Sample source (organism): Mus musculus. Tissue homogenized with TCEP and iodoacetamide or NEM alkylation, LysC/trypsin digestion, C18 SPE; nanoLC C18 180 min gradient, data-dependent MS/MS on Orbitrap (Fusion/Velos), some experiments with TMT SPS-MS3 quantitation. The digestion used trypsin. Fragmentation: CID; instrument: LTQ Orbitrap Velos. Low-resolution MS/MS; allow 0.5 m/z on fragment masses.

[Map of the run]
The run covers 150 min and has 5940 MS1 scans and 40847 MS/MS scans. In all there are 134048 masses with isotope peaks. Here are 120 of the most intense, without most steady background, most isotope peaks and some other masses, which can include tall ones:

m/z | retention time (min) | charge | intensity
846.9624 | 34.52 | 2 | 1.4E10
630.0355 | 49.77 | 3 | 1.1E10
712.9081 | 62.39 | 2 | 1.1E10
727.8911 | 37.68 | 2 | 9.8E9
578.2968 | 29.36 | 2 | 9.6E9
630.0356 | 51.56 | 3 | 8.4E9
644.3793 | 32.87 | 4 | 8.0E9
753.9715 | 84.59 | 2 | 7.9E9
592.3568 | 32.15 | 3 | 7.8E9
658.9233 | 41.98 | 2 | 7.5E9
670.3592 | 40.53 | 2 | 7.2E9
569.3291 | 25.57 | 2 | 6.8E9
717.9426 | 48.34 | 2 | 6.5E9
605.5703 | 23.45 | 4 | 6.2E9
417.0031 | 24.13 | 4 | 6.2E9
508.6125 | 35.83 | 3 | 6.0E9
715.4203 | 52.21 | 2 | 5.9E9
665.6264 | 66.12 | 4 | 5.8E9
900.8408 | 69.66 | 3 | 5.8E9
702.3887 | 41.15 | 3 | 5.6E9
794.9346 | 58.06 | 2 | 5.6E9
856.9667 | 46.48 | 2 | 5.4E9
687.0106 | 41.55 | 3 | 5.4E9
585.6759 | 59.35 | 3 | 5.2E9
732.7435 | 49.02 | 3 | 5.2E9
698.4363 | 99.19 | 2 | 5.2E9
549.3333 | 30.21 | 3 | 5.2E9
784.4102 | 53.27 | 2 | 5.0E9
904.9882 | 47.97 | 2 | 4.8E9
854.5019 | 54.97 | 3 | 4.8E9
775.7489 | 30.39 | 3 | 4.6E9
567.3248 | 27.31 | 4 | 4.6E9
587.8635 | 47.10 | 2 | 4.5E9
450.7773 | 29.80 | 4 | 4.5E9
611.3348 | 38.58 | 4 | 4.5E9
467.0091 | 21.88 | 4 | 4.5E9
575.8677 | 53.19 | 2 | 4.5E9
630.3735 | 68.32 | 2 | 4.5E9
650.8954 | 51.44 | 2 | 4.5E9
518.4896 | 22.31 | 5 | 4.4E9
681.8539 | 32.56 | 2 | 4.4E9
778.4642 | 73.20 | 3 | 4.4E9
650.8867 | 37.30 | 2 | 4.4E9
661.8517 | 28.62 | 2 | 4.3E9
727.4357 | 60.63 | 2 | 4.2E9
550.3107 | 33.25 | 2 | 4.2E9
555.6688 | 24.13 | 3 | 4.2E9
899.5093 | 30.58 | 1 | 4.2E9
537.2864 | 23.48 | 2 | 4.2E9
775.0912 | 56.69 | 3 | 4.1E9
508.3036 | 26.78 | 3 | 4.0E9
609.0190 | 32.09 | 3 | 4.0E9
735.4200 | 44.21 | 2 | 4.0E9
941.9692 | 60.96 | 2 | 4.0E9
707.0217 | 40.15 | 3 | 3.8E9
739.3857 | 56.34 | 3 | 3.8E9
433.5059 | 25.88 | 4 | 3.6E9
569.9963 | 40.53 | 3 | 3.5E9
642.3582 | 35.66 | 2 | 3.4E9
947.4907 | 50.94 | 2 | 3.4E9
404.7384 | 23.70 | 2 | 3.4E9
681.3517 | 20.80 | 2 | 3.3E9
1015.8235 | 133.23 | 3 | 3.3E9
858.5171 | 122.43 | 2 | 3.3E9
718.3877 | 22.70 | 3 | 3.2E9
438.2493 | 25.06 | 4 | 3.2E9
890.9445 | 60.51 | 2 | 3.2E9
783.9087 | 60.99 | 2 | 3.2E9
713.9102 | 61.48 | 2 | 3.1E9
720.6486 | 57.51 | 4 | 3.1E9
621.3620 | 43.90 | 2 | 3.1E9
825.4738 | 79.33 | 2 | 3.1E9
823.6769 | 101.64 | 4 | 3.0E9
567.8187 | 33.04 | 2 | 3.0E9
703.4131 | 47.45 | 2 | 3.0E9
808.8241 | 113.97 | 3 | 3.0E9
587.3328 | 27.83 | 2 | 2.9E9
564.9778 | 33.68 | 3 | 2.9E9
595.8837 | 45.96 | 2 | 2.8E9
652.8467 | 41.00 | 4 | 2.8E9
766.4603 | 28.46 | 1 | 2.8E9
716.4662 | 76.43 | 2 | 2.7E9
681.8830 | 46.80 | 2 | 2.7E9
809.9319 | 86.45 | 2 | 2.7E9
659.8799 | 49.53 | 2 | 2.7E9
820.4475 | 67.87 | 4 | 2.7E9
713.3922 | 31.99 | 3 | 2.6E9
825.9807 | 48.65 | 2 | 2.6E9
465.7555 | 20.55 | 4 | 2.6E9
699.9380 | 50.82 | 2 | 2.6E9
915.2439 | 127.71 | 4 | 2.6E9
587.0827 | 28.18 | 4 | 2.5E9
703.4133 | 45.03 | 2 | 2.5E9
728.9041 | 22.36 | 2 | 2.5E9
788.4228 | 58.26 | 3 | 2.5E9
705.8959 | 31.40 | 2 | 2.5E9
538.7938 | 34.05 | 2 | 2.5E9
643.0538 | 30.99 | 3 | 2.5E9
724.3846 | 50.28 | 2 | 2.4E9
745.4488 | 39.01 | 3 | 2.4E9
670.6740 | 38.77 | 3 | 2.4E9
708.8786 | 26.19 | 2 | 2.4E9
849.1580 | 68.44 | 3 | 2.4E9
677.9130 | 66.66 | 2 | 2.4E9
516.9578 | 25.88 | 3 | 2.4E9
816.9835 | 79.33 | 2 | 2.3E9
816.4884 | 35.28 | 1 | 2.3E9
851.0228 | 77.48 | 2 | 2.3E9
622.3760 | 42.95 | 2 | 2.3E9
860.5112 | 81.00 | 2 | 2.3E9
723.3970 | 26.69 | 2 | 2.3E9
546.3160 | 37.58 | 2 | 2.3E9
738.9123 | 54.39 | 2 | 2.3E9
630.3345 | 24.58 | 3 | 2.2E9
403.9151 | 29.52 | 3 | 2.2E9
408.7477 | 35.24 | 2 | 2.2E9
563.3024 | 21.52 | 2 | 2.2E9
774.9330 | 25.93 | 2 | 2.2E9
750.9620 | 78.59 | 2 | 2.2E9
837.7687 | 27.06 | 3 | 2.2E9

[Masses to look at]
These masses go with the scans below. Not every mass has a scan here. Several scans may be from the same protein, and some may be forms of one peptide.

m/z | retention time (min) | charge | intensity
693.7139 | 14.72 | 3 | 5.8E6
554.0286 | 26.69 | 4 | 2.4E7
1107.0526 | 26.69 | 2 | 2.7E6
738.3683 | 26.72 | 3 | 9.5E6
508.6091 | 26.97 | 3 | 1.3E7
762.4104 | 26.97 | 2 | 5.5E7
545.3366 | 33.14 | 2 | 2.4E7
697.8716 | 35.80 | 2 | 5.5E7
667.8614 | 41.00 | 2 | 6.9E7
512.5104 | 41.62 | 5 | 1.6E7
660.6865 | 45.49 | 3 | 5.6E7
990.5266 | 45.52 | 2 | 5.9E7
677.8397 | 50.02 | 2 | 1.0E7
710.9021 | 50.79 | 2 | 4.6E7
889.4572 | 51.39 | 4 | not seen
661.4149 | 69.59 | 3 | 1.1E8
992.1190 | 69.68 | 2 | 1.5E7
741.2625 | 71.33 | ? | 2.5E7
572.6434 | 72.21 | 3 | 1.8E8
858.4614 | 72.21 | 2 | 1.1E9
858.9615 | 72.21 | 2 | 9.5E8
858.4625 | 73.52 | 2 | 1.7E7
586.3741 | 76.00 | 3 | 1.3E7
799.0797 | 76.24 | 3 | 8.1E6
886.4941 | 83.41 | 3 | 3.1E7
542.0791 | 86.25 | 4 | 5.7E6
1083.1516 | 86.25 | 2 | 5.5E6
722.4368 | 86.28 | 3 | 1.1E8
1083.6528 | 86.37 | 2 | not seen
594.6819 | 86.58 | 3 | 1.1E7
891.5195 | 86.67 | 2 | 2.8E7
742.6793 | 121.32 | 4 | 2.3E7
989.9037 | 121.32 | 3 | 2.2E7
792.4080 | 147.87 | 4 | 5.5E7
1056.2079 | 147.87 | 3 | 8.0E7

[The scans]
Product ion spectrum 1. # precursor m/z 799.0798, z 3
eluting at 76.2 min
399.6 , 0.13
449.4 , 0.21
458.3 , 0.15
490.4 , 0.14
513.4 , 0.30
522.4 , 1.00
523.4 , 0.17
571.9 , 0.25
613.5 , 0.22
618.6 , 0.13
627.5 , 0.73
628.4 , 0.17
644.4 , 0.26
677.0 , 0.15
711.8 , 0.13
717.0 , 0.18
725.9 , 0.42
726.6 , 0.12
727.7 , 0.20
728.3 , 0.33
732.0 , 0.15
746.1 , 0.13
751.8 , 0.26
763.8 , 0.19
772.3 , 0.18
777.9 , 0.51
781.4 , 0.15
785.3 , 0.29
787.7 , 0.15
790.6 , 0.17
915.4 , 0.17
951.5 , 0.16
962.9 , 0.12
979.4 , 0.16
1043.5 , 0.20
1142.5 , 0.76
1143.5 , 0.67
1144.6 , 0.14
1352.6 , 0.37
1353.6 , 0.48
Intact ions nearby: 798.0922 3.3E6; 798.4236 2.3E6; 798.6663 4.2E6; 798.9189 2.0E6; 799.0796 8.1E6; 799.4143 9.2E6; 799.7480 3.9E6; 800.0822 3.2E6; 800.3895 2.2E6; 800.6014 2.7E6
Assignments: {"y9": 1142.5, "y9++": 571.9, "y11": 1352.6, "y11++": 677.0, "y13++": 790.6, "b7": 915.4, "b7++": 458.3, "b8": 1043.5, "b8++": 522.4, "b10++": 627.5, "y12-H2O++": 732.0, "b10-H2O++": 618.6, "y9 iso1": 1143.5}
Peptide: [TMT6plex]-GSHM[Oxidation]GTVQPIPC[Nethylmaleimide]LLSMPTR
Confidence in the match: 0.90

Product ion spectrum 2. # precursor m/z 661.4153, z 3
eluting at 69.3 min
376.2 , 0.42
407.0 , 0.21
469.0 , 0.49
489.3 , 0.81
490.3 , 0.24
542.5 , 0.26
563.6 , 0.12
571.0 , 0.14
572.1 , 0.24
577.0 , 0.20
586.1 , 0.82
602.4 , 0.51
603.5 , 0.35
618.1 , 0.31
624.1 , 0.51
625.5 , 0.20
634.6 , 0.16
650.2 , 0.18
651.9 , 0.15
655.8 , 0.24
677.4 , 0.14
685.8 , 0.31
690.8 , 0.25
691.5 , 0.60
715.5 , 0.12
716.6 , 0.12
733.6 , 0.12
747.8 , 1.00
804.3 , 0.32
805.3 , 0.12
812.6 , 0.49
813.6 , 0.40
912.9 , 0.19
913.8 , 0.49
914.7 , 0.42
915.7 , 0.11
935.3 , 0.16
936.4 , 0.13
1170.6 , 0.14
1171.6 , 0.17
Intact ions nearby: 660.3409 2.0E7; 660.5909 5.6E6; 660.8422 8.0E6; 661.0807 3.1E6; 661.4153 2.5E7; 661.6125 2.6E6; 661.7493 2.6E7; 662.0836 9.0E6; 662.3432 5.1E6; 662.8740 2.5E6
Assignments: {"y1": 376.2, "y2": 489.3, "y3": 602.4, "y4": 715.5, "y5": 812.6, "y5++": 407.0, "y10++": 685.8, "b6++": 469.0, "b7++": 542.5, "b8": 1170.6, "b8++": 586.1, "b9++": 634.6, "b10++": 690.8, "b11++": 747.8, "b12++": 804.3, "b8-H2O++": 577.0, "b9-H2O++": 625.5, "prec-H2O+++": 655.8, "y2 iso1": 490.3}
Peptide: [TMT6plex]-NRLPPEFSPLIIK[TMT6plex]
Confidence in the match: 0.99

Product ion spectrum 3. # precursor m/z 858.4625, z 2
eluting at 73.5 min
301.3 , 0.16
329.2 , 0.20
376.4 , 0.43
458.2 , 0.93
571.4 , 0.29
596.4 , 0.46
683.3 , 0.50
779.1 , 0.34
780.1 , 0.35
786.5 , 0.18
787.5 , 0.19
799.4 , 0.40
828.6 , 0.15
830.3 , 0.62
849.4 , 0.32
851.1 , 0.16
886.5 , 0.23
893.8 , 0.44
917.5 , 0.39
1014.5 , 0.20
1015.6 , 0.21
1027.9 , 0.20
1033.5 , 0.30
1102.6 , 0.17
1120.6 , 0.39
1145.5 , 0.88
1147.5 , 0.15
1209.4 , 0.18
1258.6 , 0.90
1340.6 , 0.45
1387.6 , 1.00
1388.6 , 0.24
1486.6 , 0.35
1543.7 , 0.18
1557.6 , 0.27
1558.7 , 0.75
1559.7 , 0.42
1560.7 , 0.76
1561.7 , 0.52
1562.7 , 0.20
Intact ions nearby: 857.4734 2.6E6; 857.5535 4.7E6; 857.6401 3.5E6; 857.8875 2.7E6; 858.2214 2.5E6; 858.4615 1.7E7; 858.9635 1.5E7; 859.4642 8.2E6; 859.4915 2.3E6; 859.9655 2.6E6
Assignments: {"y1": 376.4, "y3": 596.4, "y4": 683.3, "y5": 830.3, "y6": 917.5, "y7": 1145.5, "y8": 1258.6, "y9": 1387.6, "b1": 329.2, "b2": 458.2, "b3": 571.4, "b4": 799.4, "b5": 886.5, "b6": 1033.5, "b7": 1120.6, "b9": 1340.6, "b6-H2O": 1015.6, "b7-H2O": 1102.6, "a1": 301.3, "prec-H2O++": 849.4, "y9 iso1": 1388.6}
Peptide: [TMT6plex]-VELC[Nethylmaleimide]SFSGYK[TMT6plex]
Confidence in the match: 0.99

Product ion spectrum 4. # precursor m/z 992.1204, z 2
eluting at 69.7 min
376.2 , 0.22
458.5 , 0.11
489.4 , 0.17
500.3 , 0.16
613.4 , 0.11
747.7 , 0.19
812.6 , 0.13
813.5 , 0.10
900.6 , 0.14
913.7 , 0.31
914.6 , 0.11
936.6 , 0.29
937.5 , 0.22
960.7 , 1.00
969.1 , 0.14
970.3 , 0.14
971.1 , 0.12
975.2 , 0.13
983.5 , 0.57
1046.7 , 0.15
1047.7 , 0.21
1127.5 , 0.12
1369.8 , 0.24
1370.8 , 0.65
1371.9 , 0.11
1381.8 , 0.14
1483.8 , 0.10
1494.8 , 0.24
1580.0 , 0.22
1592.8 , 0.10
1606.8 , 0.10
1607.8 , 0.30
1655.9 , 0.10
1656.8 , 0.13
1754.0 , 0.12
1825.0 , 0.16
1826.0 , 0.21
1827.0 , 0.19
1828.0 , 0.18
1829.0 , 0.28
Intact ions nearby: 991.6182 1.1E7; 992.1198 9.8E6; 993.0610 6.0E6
Assignments: {"y1": 376.2, "y2": 489.4, "y5": 812.6, "y7": 1046.7, "y10": 1369.8, "b2": 500.3, "b3": 613.4, "b6": 936.6, "b11++": 747.7, "b12": 1606.8, "prec-NH3++": 983.5, "b6 iso1": 937.5}
Peptide: [TMT6plex]-NRLPPEFSPLIIK[TMT6plex] picked at isotope +1
Confidence in the match: 0.99

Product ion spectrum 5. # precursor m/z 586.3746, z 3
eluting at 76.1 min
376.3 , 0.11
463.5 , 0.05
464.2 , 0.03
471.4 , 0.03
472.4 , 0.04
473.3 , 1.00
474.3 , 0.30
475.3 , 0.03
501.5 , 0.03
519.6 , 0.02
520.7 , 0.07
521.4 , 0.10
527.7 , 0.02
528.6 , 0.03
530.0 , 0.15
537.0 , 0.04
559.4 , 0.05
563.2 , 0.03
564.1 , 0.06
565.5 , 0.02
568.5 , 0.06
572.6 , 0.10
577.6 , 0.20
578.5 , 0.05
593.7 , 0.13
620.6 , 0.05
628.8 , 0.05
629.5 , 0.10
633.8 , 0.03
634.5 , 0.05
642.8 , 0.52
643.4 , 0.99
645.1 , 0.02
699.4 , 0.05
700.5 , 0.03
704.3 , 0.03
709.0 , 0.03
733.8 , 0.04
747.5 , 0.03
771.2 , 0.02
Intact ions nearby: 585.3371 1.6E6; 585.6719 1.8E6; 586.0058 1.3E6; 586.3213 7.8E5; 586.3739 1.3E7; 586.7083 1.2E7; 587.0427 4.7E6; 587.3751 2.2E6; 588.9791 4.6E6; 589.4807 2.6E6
Assignments: {"y1": 376.3, "y2": 473.3, "b7++": 530.0, "b9++": 642.8, "b8-H2O++": 577.6, "y2 iso1": 474.3}
Peptide: LMDK[TMT6plex]VELLLPK[TMT6plex]
Confidence in the match: 0.50
Other candidates: [TMT6plex]-K[TMT6plex]YFILNGSK[TMT6plex] (prob. 0.05)

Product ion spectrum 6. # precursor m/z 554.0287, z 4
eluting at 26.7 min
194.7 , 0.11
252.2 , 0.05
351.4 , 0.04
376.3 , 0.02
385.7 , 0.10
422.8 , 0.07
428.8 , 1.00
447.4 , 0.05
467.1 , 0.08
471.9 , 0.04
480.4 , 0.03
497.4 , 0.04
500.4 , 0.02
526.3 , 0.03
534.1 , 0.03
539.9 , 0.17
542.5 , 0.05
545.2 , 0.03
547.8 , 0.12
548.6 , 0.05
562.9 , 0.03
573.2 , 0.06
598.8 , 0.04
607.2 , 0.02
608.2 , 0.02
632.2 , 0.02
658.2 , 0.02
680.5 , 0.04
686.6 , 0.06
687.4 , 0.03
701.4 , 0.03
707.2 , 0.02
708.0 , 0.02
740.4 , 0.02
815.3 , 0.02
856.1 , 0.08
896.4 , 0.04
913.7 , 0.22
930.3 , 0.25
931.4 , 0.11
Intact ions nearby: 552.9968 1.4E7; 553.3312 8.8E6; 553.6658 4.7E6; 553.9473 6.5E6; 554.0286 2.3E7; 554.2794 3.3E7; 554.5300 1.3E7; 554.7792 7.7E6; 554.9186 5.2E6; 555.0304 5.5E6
Assignments: {"y3++": 194.7, "y4++": 252.2, "y5": 632.2, "y10+++": 385.7, "y11+++": 428.8, "y12+++": 467.1, "y14+++": 547.8, "b2": 573.2, "b4": 815.3, "b5": 930.3, "b12++": 856.1, "b13++": 913.7, "a2": 545.2, "b5 iso1": 931.4}
Peptide: [TMT6plex]-C[Nethylmaleimide]DLEDERVVPAEDGRR
Confidence in the match: 0.99

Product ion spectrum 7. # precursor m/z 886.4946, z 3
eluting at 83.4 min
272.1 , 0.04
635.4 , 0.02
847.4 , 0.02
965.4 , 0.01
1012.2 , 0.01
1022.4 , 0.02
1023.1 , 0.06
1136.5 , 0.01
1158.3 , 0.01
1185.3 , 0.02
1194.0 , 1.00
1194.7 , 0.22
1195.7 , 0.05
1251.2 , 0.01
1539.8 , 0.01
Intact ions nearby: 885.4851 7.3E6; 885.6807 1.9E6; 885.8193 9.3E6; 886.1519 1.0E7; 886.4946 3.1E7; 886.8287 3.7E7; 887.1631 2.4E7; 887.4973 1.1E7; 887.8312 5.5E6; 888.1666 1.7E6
Assignments: {"y2": 272.1, "b3": 635.4, "b5": 847.4, "b13++": 1022.4, "b16++": 1194.0}
Peptide: [TMT6plex]-LYEPDQLQELK[TMT6plex]IDNLDPR
Confidence in the match: 0.90

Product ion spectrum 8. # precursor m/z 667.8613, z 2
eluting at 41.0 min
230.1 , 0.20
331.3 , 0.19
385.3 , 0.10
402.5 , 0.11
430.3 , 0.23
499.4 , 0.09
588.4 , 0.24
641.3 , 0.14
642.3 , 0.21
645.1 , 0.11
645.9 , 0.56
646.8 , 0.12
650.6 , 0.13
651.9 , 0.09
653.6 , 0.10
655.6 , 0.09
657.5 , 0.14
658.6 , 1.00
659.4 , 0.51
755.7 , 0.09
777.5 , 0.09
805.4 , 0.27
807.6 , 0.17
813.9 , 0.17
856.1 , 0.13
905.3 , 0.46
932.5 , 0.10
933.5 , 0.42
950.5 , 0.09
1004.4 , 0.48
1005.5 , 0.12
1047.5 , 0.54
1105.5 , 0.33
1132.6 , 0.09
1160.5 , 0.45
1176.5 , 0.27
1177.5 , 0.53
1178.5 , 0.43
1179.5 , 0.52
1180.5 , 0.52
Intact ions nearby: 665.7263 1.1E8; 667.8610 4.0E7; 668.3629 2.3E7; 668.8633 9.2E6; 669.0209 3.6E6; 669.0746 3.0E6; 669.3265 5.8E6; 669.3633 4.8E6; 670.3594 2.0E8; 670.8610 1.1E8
Assignments: {"y6": 905.3, "y7": 1004.4, "b1": 331.3, "b2": 430.3, "b4": 805.4, "b5": 933.5, "b6": 1047.5, "b7": 1160.5, "y3-NH3": 385.3, "b3-NH3": 641.3, "a7": 1132.6, "prec-H2O++": 658.6, "y7 iso1": 1005.5}
Peptide: [TMT6plex]-TVC[Nethylmaleimide]FQNLR
Confidence in the match: 0.99

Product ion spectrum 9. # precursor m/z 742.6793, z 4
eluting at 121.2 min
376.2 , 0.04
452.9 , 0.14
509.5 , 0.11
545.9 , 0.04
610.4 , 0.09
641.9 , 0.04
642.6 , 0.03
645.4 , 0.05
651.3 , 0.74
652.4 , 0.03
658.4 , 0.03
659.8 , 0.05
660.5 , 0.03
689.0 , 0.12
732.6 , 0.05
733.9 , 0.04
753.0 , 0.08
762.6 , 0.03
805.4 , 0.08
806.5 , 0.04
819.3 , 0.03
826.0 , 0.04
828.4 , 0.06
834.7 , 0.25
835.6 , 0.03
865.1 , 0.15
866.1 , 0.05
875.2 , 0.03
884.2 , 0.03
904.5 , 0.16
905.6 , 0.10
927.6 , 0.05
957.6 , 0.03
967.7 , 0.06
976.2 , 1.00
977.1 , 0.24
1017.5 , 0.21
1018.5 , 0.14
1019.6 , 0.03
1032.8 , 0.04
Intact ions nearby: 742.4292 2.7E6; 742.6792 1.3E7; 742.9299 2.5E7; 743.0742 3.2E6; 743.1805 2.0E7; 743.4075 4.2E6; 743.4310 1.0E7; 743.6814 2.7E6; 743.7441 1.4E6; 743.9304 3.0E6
Assignments: {"y1": 376.2, "y5++": 545.9, "y6++": 610.4, "y8++": 753.0, "y9++": 834.7, "y10++": 884.2, "y11++": 927.6, "y12++": 976.2, "y13++": 1032.8, "y13+++": 689.0, "b4": 658.4, "b5": 805.4, "b6": 904.5, "b6++": 452.9, "b7": 1017.5, "b7++": 509.5, "b11++": 732.6, "y4-H2O": 957.6, "y12+++ or b10++": 651.3, "b5 iso1": 806.5, "b6 iso1": 905.6, "b7 iso1": 1018.5}
Peptide: [TMT6plex]-VISEFVIPSVYWVEDQNK[TMT6plex]K[TMT6plex]
Confidence in the match: 0.99

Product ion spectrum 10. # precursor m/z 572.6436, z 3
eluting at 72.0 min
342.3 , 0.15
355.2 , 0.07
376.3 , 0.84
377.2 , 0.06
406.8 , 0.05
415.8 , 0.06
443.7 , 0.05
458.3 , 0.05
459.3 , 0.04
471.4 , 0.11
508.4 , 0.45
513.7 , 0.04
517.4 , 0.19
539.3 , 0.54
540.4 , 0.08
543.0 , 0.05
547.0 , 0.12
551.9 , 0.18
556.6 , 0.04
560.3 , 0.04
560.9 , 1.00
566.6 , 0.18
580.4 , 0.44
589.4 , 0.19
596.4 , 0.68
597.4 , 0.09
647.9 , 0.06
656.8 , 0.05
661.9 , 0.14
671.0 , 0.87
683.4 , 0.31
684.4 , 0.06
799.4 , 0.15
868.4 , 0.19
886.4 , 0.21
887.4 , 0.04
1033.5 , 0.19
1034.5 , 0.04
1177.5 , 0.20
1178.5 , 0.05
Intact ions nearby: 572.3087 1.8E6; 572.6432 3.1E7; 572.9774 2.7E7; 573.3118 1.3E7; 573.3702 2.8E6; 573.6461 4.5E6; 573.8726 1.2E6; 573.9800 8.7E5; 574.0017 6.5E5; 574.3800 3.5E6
The same neutral mass as scan 3, at another charge, but 2 min earlier. The peaks in common include that scan's b2, b4, b5, b6, y1, y3 and y4.
Assignments: {"y1": 376.3, "y2": 539.3, "y3": 596.4, "y4": 683.4, "y4++": 342.3, "y5++": 415.8, "b2": 458.3, "b4": 799.4, "b5": 886.4, "b5++": 443.7, "b6": 1033.5, "b6++": 517.4, "b7++": 560.9, "b8": 1177.5, "b8++": 589.4, "b9++": 671.0, "y5-H2O++": 406.8, "b5-H2O": 868.4, "b6-H2O++": 508.4, "b7-H2O++": 551.9, "b8-H2O++": 580.4, "b9-H2O++": 661.9, "prec-H2O+++": 566.6, "y1 iso1": 377.2, "y2 iso1": 540.4, "y3 iso1": 597.4, "y4 iso1": 684.4, "b5 iso1": 887.4, "b6 iso1": 1034.5, "b8 iso1": 1178.5}
Peptide: [TMT6plex]-VELC[Nethylmaleimide]SFSGYK[TMT6plex]
Confidence in the match: 0.99

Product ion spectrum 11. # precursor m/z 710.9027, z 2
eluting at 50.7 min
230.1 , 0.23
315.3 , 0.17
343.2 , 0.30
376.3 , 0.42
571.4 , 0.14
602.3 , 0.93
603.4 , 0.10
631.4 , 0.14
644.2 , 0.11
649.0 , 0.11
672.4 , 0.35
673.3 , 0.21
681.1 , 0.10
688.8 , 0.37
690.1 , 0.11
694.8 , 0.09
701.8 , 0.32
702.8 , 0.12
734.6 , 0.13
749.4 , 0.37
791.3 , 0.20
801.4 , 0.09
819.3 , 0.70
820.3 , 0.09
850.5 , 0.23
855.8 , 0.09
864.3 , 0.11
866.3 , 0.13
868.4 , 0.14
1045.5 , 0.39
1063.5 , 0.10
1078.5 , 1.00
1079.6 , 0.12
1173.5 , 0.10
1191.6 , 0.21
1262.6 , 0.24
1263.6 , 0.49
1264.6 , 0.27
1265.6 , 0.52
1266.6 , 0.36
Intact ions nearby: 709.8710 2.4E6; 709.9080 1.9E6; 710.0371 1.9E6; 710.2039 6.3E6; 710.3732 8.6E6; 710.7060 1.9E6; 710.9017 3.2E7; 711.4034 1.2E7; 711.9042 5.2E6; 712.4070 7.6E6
Assignments: {"y1": 376.3, "y3": 602.3, "y4": 749.4, "y5": 850.5, "y6": 1078.5, "b1": 343.2, "b2": 571.4, "b3": 672.4, "b4": 819.3, "b6": 1045.5, "b4-H2O": 801.4, "a1": 315.3, "a3": 644.2, "prec-H2O++": 701.8, "y3 iso1": 603.4, "b4 iso1": 820.3, "y6 iso1": 1079.6}
Peptide: [TMT6plex]-IC[Nethylmaleimide]TFPEK[TMT6plex]
Confidence in the match: 0.99

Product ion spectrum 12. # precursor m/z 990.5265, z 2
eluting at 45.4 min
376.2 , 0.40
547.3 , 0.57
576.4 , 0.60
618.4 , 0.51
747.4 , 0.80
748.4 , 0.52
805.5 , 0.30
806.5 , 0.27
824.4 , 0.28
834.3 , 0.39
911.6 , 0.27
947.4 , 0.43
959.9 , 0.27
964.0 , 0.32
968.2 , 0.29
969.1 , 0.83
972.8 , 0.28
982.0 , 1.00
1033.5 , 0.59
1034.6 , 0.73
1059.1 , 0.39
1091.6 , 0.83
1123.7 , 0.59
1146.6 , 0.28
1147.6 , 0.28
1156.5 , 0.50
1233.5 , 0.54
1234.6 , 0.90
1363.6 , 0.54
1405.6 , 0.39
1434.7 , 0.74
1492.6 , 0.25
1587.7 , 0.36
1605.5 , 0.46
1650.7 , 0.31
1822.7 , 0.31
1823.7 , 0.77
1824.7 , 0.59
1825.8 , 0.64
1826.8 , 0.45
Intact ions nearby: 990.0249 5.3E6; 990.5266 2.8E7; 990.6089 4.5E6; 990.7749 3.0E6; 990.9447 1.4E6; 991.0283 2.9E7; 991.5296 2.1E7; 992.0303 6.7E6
Assignments: {"y1": 376.2, "y3": 576.4, "y5": 805.5, "y6": 1033.5, "y7": 1146.6, "y8": 1233.5, "b3": 547.3, "b4": 618.4, "b5": 747.4, "b6": 834.3, "b7": 947.4, "b12-NH3": 1587.7, "a8": 1147.6}
Peptide: [TMT6plex]-TSEAESLC[Nethylmaleimide]TQSLK[TMT6plex]
Confidence in the match: 0.99

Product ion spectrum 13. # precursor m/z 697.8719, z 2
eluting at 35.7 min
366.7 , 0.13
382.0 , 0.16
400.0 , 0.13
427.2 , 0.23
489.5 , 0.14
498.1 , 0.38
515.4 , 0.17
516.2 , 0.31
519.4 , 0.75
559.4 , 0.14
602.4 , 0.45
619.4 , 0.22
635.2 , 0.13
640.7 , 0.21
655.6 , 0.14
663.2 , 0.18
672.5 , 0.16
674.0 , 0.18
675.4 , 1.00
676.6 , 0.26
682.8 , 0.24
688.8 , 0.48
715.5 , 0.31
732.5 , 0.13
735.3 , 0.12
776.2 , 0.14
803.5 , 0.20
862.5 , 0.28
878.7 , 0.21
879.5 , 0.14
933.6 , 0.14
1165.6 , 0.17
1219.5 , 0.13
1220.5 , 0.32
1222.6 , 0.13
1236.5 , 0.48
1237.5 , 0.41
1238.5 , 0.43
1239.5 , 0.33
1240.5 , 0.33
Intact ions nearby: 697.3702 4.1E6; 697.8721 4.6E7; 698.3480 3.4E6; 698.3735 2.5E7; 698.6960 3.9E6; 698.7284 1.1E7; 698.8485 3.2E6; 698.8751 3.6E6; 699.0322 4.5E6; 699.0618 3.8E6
Assignments: {"y3": 619.4, "y4": 732.5, "y4++": 366.7, "y7++": 519.4, "b4": 516.2, "b5": 663.2, "b6": 776.2, "b8": 1220.5, "y2-NH3": 515.4, "y5-NH3": 862.5, "y6-NH3": 933.6, "b3-H2O": 427.2, "b4-H2O": 498.1, "a5": 635.2, "prec-H2O++": 688.8}
Peptide: C[Nethylmaleimide]ESAFLSK[TMT6plex]R
Confidence in the match: 0.99

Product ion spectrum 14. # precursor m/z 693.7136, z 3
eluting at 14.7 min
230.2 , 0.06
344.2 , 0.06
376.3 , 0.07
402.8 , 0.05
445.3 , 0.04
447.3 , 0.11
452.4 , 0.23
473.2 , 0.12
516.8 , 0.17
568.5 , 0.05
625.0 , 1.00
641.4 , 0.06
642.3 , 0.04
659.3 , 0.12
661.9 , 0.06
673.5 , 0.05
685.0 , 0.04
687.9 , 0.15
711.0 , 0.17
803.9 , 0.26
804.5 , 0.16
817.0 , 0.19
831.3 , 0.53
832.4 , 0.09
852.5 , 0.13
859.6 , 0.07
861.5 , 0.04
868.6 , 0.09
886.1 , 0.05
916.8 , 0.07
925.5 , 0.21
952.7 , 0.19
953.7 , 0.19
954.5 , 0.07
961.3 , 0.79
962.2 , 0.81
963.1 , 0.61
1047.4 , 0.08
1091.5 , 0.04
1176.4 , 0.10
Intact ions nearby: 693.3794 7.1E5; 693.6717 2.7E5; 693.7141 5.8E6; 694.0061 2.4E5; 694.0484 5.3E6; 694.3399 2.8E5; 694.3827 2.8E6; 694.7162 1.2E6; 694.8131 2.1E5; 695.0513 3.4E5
Assignments: {"y1": 376.3, "y2": 447.3, "y3": 804.5, "y3++": 402.8, "y4++": 452.4, "y5++": 516.8, "y7++": 625.0, "y9++": 711.0, "y11++": 803.9, "y12++": 868.6, "b1": 344.2, "b2": 473.2, "b4": 659.3, "b6": 831.3, "b8": 1047.4, "b9": 1176.4, "b11++": 817.0, "b12++": 852.5, "y8-H2O++": 673.5, "y12-H2O++": 859.6, "b4-H2O": 641.4, "a2": 445.3, "prec-H2O+++": 687.9, "b6 iso1": 832.4}
Peptide: [TMT6plex]-NEGEGDSEEVK[TMT6plex]AK[TMT6plex]
Confidence in the match: 0.99

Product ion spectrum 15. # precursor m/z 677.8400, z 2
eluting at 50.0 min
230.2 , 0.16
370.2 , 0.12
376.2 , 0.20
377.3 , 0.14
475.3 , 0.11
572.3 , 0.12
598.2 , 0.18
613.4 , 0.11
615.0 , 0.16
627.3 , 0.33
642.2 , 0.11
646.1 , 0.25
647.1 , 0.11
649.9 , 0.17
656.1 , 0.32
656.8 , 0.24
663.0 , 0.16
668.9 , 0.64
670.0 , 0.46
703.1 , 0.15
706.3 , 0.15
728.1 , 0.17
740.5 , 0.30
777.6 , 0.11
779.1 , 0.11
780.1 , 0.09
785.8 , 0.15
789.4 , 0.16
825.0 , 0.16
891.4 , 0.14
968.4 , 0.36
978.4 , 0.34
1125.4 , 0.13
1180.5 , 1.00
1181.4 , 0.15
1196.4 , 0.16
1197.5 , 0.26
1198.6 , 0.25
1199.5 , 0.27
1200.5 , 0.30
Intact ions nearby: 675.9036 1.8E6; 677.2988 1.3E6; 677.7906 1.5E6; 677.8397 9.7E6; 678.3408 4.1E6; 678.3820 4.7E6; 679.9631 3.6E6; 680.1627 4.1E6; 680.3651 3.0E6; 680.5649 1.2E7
Assignments: {"y6": 891.4, "y7": 978.4, "b3": 627.3, "b4": 740.5, "b5": 968.4, "b7": 1180.5, "y4-NH3": 598.2, "prec-H2O++": 668.9, "b7 iso1": 1181.4}
Peptide: [TMT6plex]-FSYIC[Nethylmaleimide]PDR
Confidence in the match: 0.99

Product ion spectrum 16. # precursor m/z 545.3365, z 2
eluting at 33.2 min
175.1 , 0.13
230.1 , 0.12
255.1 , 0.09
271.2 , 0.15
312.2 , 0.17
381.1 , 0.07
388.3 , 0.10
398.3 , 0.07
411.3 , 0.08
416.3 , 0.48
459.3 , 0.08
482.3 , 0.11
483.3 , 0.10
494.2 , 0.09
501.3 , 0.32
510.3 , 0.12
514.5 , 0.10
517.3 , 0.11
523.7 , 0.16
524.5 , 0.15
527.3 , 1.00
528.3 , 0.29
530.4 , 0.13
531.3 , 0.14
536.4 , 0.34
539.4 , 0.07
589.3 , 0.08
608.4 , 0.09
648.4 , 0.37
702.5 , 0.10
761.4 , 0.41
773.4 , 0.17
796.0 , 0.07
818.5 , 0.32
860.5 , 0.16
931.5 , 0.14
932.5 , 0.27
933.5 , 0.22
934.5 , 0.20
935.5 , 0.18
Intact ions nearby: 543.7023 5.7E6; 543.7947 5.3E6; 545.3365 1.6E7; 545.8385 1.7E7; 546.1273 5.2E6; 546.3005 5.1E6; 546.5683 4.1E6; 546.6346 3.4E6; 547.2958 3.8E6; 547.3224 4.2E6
Assignments: {"y1": 175.1, "y5": 589.3, "y6": 702.5, "y7": 773.4, "b2": 388.3, "b3": 501.3, "b4": 648.4, "b5": 761.4, "b6": 818.5, "y2-NH3": 255.1, "y3-NH3": 312.2, "prec-H2O++": 536.4}
Peptide: [TMT6plex]-SAIFLGPR
Confidence in the match: 0.99

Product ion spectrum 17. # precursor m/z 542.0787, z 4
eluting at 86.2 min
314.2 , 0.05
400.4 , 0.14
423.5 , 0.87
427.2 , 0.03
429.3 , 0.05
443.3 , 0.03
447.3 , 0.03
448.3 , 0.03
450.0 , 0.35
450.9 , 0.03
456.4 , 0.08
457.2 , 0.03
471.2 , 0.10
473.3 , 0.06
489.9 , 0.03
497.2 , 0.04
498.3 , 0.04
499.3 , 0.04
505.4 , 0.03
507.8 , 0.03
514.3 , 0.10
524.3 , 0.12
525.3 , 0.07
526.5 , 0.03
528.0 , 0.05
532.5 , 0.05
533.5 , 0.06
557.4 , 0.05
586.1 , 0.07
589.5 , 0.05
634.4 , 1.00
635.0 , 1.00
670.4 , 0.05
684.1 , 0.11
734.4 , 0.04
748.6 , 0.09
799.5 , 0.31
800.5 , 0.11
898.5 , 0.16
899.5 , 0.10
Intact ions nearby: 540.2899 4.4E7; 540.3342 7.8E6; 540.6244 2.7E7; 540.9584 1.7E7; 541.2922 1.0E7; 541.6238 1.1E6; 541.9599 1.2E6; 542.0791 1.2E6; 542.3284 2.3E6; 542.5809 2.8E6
Assignments: {"y9++": 507.8, "y11++": 586.1, "y12++": 634.4, "y12+++": 423.5, "y13++": 684.1, "y14++": 748.6, "b4": 670.4, "b5": 799.5, "b5++": 400.4, "b6": 898.5, "b6++": 450.0, "b5 iso1": 800.5, "b6 iso1": 899.5}
Peptide: [TMT6plex]-LLTLEVPGVAESRPSVLR
Confidence in the match: 0.90

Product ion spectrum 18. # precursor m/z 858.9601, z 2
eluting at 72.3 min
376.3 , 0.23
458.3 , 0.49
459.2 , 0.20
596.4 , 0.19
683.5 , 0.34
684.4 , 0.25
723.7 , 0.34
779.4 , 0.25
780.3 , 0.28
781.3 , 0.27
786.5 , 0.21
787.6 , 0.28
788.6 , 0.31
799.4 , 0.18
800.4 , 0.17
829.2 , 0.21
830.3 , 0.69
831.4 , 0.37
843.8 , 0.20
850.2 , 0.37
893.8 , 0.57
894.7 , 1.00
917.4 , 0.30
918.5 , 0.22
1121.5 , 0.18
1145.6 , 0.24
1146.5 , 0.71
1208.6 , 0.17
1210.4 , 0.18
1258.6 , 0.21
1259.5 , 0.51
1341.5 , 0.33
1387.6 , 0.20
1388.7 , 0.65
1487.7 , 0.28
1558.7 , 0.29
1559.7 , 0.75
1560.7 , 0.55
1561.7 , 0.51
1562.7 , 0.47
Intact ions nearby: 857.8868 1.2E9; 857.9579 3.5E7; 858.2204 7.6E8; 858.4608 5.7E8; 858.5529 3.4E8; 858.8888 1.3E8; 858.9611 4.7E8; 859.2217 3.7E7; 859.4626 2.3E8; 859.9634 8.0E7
Assignments: {"y1": 376.3, "y3": 596.4, "y4": 683.5, "y5": 830.3, "y6": 917.4, "y7": 1145.6, "y8": 1258.6, "y9": 1387.6, "b2": 458.3, "b4": 799.4, "b2 iso1": 459.2, "y5 iso1": 831.4, "y6 iso1": 918.5}
Peptide: [TMT6plex]-VELC[Nethylmaleimide]SFSGYK[TMT6plex] picked at isotope +1
Confidence in the match: 0.99

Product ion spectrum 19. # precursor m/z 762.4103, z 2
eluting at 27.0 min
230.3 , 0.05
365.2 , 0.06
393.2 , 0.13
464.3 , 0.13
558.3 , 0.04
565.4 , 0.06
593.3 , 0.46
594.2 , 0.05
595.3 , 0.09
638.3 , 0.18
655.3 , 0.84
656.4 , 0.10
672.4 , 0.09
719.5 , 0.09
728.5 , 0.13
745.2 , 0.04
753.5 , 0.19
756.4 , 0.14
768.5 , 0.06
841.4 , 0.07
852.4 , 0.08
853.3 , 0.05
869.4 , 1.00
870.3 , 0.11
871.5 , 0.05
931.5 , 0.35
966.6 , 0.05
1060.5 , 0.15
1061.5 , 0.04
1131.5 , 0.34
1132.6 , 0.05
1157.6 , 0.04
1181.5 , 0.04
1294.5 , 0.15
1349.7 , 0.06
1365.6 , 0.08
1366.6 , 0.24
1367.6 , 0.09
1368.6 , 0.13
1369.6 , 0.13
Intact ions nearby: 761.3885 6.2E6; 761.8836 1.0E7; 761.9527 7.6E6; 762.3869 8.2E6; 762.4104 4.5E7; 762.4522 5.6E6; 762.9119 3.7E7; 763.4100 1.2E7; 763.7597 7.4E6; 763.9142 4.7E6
Assignments: {"y5": 558.3, "y6": 655.3, "y7": 768.5, "y8": 931.5, "y9": 1060.5, "y10": 1131.5, "b1": 393.2, "b2": 464.3, "b3": 593.3, "b4": 756.4, "b5": 869.4, "b6": 966.6, "b10": 1349.7, "y6-NH3": 638.3, "b5-NH3": 852.4, "a1": 365.2, "a3": 565.4, "a4": 728.5, "a5": 841.4, "prec-H2O++": 753.5, "b3 iso1": 594.2, "y6 iso1": 656.4, "b5-NH3 iso1": 853.3, "b5 iso1": 870.3, "y9 iso1": 1061.5}
Peptide: [TMT6plex]-YAEYLPPSAQR
Confidence in the match: 0.99

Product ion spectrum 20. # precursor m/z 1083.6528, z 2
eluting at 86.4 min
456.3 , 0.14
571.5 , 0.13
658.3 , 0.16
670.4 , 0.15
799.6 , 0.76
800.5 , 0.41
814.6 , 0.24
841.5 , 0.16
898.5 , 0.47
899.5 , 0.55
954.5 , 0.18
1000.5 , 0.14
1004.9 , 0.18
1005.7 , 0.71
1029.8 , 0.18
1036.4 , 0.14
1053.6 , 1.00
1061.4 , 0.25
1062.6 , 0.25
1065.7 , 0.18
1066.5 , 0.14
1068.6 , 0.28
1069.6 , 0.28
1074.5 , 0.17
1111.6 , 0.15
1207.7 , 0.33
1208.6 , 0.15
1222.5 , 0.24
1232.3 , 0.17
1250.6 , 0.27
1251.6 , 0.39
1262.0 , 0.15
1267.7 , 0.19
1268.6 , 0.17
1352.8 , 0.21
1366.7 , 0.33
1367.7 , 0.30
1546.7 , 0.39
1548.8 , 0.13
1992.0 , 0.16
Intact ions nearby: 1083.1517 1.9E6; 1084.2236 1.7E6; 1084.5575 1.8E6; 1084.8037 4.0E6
Assignments: {"y5": 571.5, "y7": 814.6, "y12": 1267.7, "y13": 1366.7, "b2": 456.3, "b4": 670.4, "b5": 799.6, "b6": 898.5, "b10": 1222.5, "y12-NH3": 1250.6, "b5 iso1": 800.5, "y12 iso1": 1268.6, "y13 iso1": 1367.7}
Peptide: [TMT6plex]-LLTLEVPGVAESRPSVLR picked at isotope +1
Confidence in the match: 0.90

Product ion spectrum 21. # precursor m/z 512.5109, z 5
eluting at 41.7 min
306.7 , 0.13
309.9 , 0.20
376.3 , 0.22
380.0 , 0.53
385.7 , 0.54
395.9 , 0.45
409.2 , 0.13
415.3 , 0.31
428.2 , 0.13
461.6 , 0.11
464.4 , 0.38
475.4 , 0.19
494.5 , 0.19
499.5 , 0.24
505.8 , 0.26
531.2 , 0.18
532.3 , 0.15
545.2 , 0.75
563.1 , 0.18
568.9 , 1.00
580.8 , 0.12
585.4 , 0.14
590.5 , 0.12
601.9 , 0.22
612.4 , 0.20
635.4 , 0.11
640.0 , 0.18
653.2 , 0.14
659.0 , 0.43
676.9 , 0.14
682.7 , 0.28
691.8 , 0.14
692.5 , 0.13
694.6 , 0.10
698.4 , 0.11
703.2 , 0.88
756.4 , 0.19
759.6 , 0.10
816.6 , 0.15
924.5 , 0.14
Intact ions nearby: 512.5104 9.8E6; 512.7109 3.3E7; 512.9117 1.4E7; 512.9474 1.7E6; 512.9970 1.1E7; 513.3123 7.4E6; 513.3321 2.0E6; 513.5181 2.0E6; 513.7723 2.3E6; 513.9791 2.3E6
Assignments: {"y1": 376.3, "y3++": 395.9, "y7++": 635.4, "y9+++": 499.5, "y10+++": 545.2, "y11+++": 568.9, "y12+++": 601.9, "y13+++": 640.0, "y14+++": 659.0, "y15+++": 682.7, "b3": 415.3, "b5": 585.4, "b7": 756.4, "b13++": 703.2, "b14++": 759.6, "b15++": 816.6, "b16+++": 590.5}
Peptide: [TMT6plex]-GGAVAGNVAHILDLNHGK[TMT6plex]K[TMT6plex]
Confidence in the match: 0.99

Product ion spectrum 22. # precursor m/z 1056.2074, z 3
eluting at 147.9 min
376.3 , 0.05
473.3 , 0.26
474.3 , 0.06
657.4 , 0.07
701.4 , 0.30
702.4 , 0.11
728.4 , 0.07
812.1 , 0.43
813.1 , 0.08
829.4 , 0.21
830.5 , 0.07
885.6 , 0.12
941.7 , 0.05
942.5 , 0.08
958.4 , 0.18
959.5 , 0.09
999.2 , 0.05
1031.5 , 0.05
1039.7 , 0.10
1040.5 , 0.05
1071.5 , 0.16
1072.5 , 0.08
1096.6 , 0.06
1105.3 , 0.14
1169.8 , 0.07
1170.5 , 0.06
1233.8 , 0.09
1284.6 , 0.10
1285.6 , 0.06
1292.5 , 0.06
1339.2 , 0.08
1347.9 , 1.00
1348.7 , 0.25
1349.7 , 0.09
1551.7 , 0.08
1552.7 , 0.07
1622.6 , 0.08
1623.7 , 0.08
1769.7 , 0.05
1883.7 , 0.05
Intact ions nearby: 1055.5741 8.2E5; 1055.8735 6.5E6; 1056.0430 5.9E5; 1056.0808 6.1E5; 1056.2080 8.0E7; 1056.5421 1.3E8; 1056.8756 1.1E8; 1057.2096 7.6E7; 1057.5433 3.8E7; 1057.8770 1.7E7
Assignments: {"y1": 376.3, "y2": 473.3, "y3": 701.4, "y5": 958.4, "y6": 1071.5, "y7": 1170.5, "y8": 1284.6, "b4": 657.4, "b5": 728.4, "b8": 1031.5, "b10": 1292.5, "b12": 1551.7, "b13": 1622.6, "b13++": 812.1, "b14": 1769.7, "b14++": 885.6, "b16++": 999.2, "b18++": 1105.3, "b20++": 1233.8, "b21++": 1347.9, "b17-H2O++": 1039.7, "y4 or b6": 829.4, "y2 iso1": 474.3, "y3 iso1": 702.4, "y5 iso1": 959.5, "y6 iso1": 1072.5, "y8 iso1": 1285.6, "b12 iso1": 1552.7, "b13 iso1": 1623.7}
Peptide: [TMT6plex]-QEGIATSDNFMQAFLNVLEQC[Nethylmaleimide]PK[TMT6plex]
Confidence in the match: 0.99

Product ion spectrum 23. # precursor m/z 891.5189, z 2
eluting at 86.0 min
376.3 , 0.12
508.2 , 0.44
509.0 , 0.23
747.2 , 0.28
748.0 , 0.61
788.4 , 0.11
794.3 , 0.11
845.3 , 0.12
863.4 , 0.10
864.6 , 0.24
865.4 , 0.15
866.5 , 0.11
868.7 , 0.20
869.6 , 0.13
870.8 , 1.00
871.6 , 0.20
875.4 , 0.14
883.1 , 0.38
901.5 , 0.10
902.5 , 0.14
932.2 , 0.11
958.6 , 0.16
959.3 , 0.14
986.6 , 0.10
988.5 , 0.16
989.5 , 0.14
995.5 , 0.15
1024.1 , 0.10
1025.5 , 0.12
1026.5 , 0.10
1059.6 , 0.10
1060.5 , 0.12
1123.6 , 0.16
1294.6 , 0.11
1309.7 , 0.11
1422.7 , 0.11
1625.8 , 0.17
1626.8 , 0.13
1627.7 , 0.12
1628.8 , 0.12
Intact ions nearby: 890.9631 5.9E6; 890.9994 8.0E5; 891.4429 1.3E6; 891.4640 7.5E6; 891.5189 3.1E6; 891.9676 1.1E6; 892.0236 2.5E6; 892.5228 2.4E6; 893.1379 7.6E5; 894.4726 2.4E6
Assignments: {"y1": 376.3, "y5": 794.3, "b5": 788.4, "b7": 988.5, "b8": 1059.6}
Peptide: [TMT6plex]-MLSVQEAAAYLK[TMT6plex]
Confidence in the match: 0.90

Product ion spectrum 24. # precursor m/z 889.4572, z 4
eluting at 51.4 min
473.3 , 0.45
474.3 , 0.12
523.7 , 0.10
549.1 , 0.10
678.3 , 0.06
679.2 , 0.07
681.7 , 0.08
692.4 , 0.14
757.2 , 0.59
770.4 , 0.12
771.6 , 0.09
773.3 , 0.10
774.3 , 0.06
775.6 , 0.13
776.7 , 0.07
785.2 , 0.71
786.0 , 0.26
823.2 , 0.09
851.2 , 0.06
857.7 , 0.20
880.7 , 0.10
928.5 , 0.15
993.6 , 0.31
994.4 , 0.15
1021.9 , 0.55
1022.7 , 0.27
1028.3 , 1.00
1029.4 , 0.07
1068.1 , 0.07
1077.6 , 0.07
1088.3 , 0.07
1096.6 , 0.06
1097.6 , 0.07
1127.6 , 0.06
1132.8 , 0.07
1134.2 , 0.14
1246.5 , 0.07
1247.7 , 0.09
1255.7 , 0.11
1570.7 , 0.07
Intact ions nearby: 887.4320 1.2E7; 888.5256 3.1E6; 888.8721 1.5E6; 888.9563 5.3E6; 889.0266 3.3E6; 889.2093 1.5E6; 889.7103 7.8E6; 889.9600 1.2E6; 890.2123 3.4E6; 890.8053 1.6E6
Assignments: {"y2": 473.3, "y10++": 785.2, "y14++": 1021.9, "y14+++": 681.7, "y16+++": 770.4, "y18+++": 823.2, "b4": 773.3, "b6": 1088.3, "b8": 1246.5, "b9++": 692.4, "b10++": 757.2, "b14++": 993.6, "b17++": 1134.2, "y2 iso1": 474.3, "b4 iso1": 774.3}
Peptide: [TMT6plex]-TVC[Nethylmaleimide]DWETGHEPFNDPALRGEK[TMT6plex]DPK[TMT6plex] picked at isotope +1
Confidence in the match: 0.25
Other candidates: [TMT6plex]-TVC[Nethylmaleimide]DWETGHEPFN[Deamidated]DPALRGEK[TMT6plex]DPK[TMT6plex] (prob. 0.25); [TMT6plex]-TVC[Nethylmaleimide]DWETGHEPFNDPALR[Deamidated]GEK[TMT6plex]DPK[TMT6plex] (prob. 0.20)

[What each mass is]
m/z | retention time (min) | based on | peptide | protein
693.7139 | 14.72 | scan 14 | [TMT6plex]-NEGEGDSEEVK[TMT6plex]AK[TMT6plex] | Zmpste24
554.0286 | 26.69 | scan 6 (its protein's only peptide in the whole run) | [TMT6plex]-C[Nethylmaleimide]DLEDERVVPAEDGRR | Rab3d (rests on one peptide)
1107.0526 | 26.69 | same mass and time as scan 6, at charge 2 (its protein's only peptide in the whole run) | [TMT6plex]-C[Nethylmaleimide]DLEDERVVPAEDGRR | Rab3d (rests on one peptide)
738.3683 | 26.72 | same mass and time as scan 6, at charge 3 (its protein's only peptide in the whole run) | [TMT6plex]-C[Nethylmaleimide]DLEDERVVPAEDGRR | Rab3d (rests on one peptide)
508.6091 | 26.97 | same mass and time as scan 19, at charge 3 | [TMT6plex]-YAEYLPPSAQR | Dnajc15
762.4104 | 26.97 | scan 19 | [TMT6plex]-YAEYLPPSAQR | Dnajc15
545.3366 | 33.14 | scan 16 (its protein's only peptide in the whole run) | [TMT6plex]-SAIFLGPR | Sema3g (rests on one peptide)
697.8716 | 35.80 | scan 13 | C[Nethylmaleimide]ESAFLSK[TMT6plex]R | Rpl24
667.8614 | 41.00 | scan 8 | [TMT6plex]-TVC[Nethylmaleimide]FQNLR | Cyfip1
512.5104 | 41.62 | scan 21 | [TMT6plex]-GGAVAGNVAHILDLNHGK[TMT6plex]K[TMT6plex] | Skic3
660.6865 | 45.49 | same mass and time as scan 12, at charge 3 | [TMT6plex]-TSEAESLC[Nethylmaleimide]TQSLK[TMT6plex] | Skic3
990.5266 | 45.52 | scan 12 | [TMT6plex]-TSEAESLC[Nethylmaleimide]TQSLK[TMT6plex] | Skic3
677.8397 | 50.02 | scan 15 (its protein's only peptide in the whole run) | [TMT6plex]-FSYIC[Nethylmaleimide]PDR | Stk11ip (rests on one peptide)
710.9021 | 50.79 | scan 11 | [TMT6plex]-IC[Nethylmaleimide]TFPEK[TMT6plex] | Fam91a1
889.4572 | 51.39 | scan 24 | [TMT6plex]-TVC[Nethylmaleimide]DWETGHEPFNDPALRGEK[TMT6plex]DPK[TMT6plex] picked at isotope +1 (only a guess) | Cyfip1, if the peptide is right
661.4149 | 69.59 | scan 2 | [TMT6plex]-NRLPPEFSPLIIK[TMT6plex] | FAM120A
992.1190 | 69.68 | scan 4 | [TMT6plex]-NRLPPEFSPLIIK[TMT6plex] picked at isotope +1 | FAM120A
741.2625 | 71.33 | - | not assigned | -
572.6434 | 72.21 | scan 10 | [TMT6plex]-VELC[Nethylmaleimide]SFSGYK[TMT6plex] | Rpl24
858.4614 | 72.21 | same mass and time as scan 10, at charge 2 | [TMT6plex]-VELC[Nethylmaleimide]SFSGYK[TMT6plex] | Rpl24
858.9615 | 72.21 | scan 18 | [TMT6plex]-VELC[Nethylmaleimide]SFSGYK[TMT6plex] picked at isotope +1 | Rpl24
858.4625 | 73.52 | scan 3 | [TMT6plex]-VELC[Nethylmaleimide]SFSGYK[TMT6plex] | Rpl24
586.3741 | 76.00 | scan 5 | LMDK[TMT6plex]VELLLPK[TMT6plex] (uncertain) | Mpc2, if the peptide is right
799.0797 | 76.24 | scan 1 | [TMT6plex]-GSHM[Oxidation]GTVQPIPC[Nethylmaleimide]LLSMPTR | FAM120A
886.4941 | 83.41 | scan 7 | [TMT6plex]-LYEPDQLQELK[TMT6plex]IDNLDPR | FAM120A
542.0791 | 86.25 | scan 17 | [TMT6plex]-LLTLEVPGVAESRPSVLR | Mov10
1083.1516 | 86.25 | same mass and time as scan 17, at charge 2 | [TMT6plex]-LLTLEVPGVAESRPSVLR | Mov10
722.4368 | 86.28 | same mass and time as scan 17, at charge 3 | [TMT6plex]-LLTLEVPGVAESRPSVLR | Mov10
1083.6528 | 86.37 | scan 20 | [TMT6plex]-LLTLEVPGVAESRPSVLR picked at isotope +1 | Mov10
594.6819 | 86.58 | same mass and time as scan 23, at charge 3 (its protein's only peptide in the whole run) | [TMT6plex]-MLSVQEAAAYLK[TMT6plex] | Lemd3 (rests on one peptide)
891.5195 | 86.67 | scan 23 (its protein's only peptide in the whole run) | [TMT6plex]-MLSVQEAAAYLK[TMT6plex] | Lemd3 (rests on one peptide)
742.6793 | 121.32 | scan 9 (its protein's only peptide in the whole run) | [TMT6plex]-VISEFVIPSVYWVEDQNK[TMT6plex]K[TMT6plex] | Mkrn2 (rests on one peptide)
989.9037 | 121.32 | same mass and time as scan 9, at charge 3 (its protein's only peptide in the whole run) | [TMT6plex]-VISEFVIPSVYWVEDQNK[TMT6plex]K[TMT6plex] | Mkrn2 (rests on one peptide)
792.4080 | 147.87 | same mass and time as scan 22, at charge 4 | [TMT6plex]-QEGIATSDNFMQAFLNVLEQC[Nethylmaleimide]PK[TMT6plex] | Eif4g2
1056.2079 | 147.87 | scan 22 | [TMT6plex]-QEGIATSDNFMQAFLNVLEQC[Nethylmaleimide]PK[TMT6plex] | Eif4g2

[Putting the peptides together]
- Scans 1, 2, 4 and 7: 3 peptides of Constitutive coactivator of PPAR-gamma-like protein 1 (FAM120A, Q6A0A9). These scans cover residues 518-536, 629-641 and 746-763 of its 1112 residues.
- Scans 3, 10, 13 and 18: 2 peptides of Large ribosomal subunit protein eL24 (Rpl24, Q8BP67). These scans cover residues 3-12 and 36-44 of its 157 residues.
- Scans 12 and 21: 2 peptides of Superkiller complex protein 3 (Skic3, F8VPK0). These scans cover residues 1212-1230 and 1341-1353 of its 1563 residues.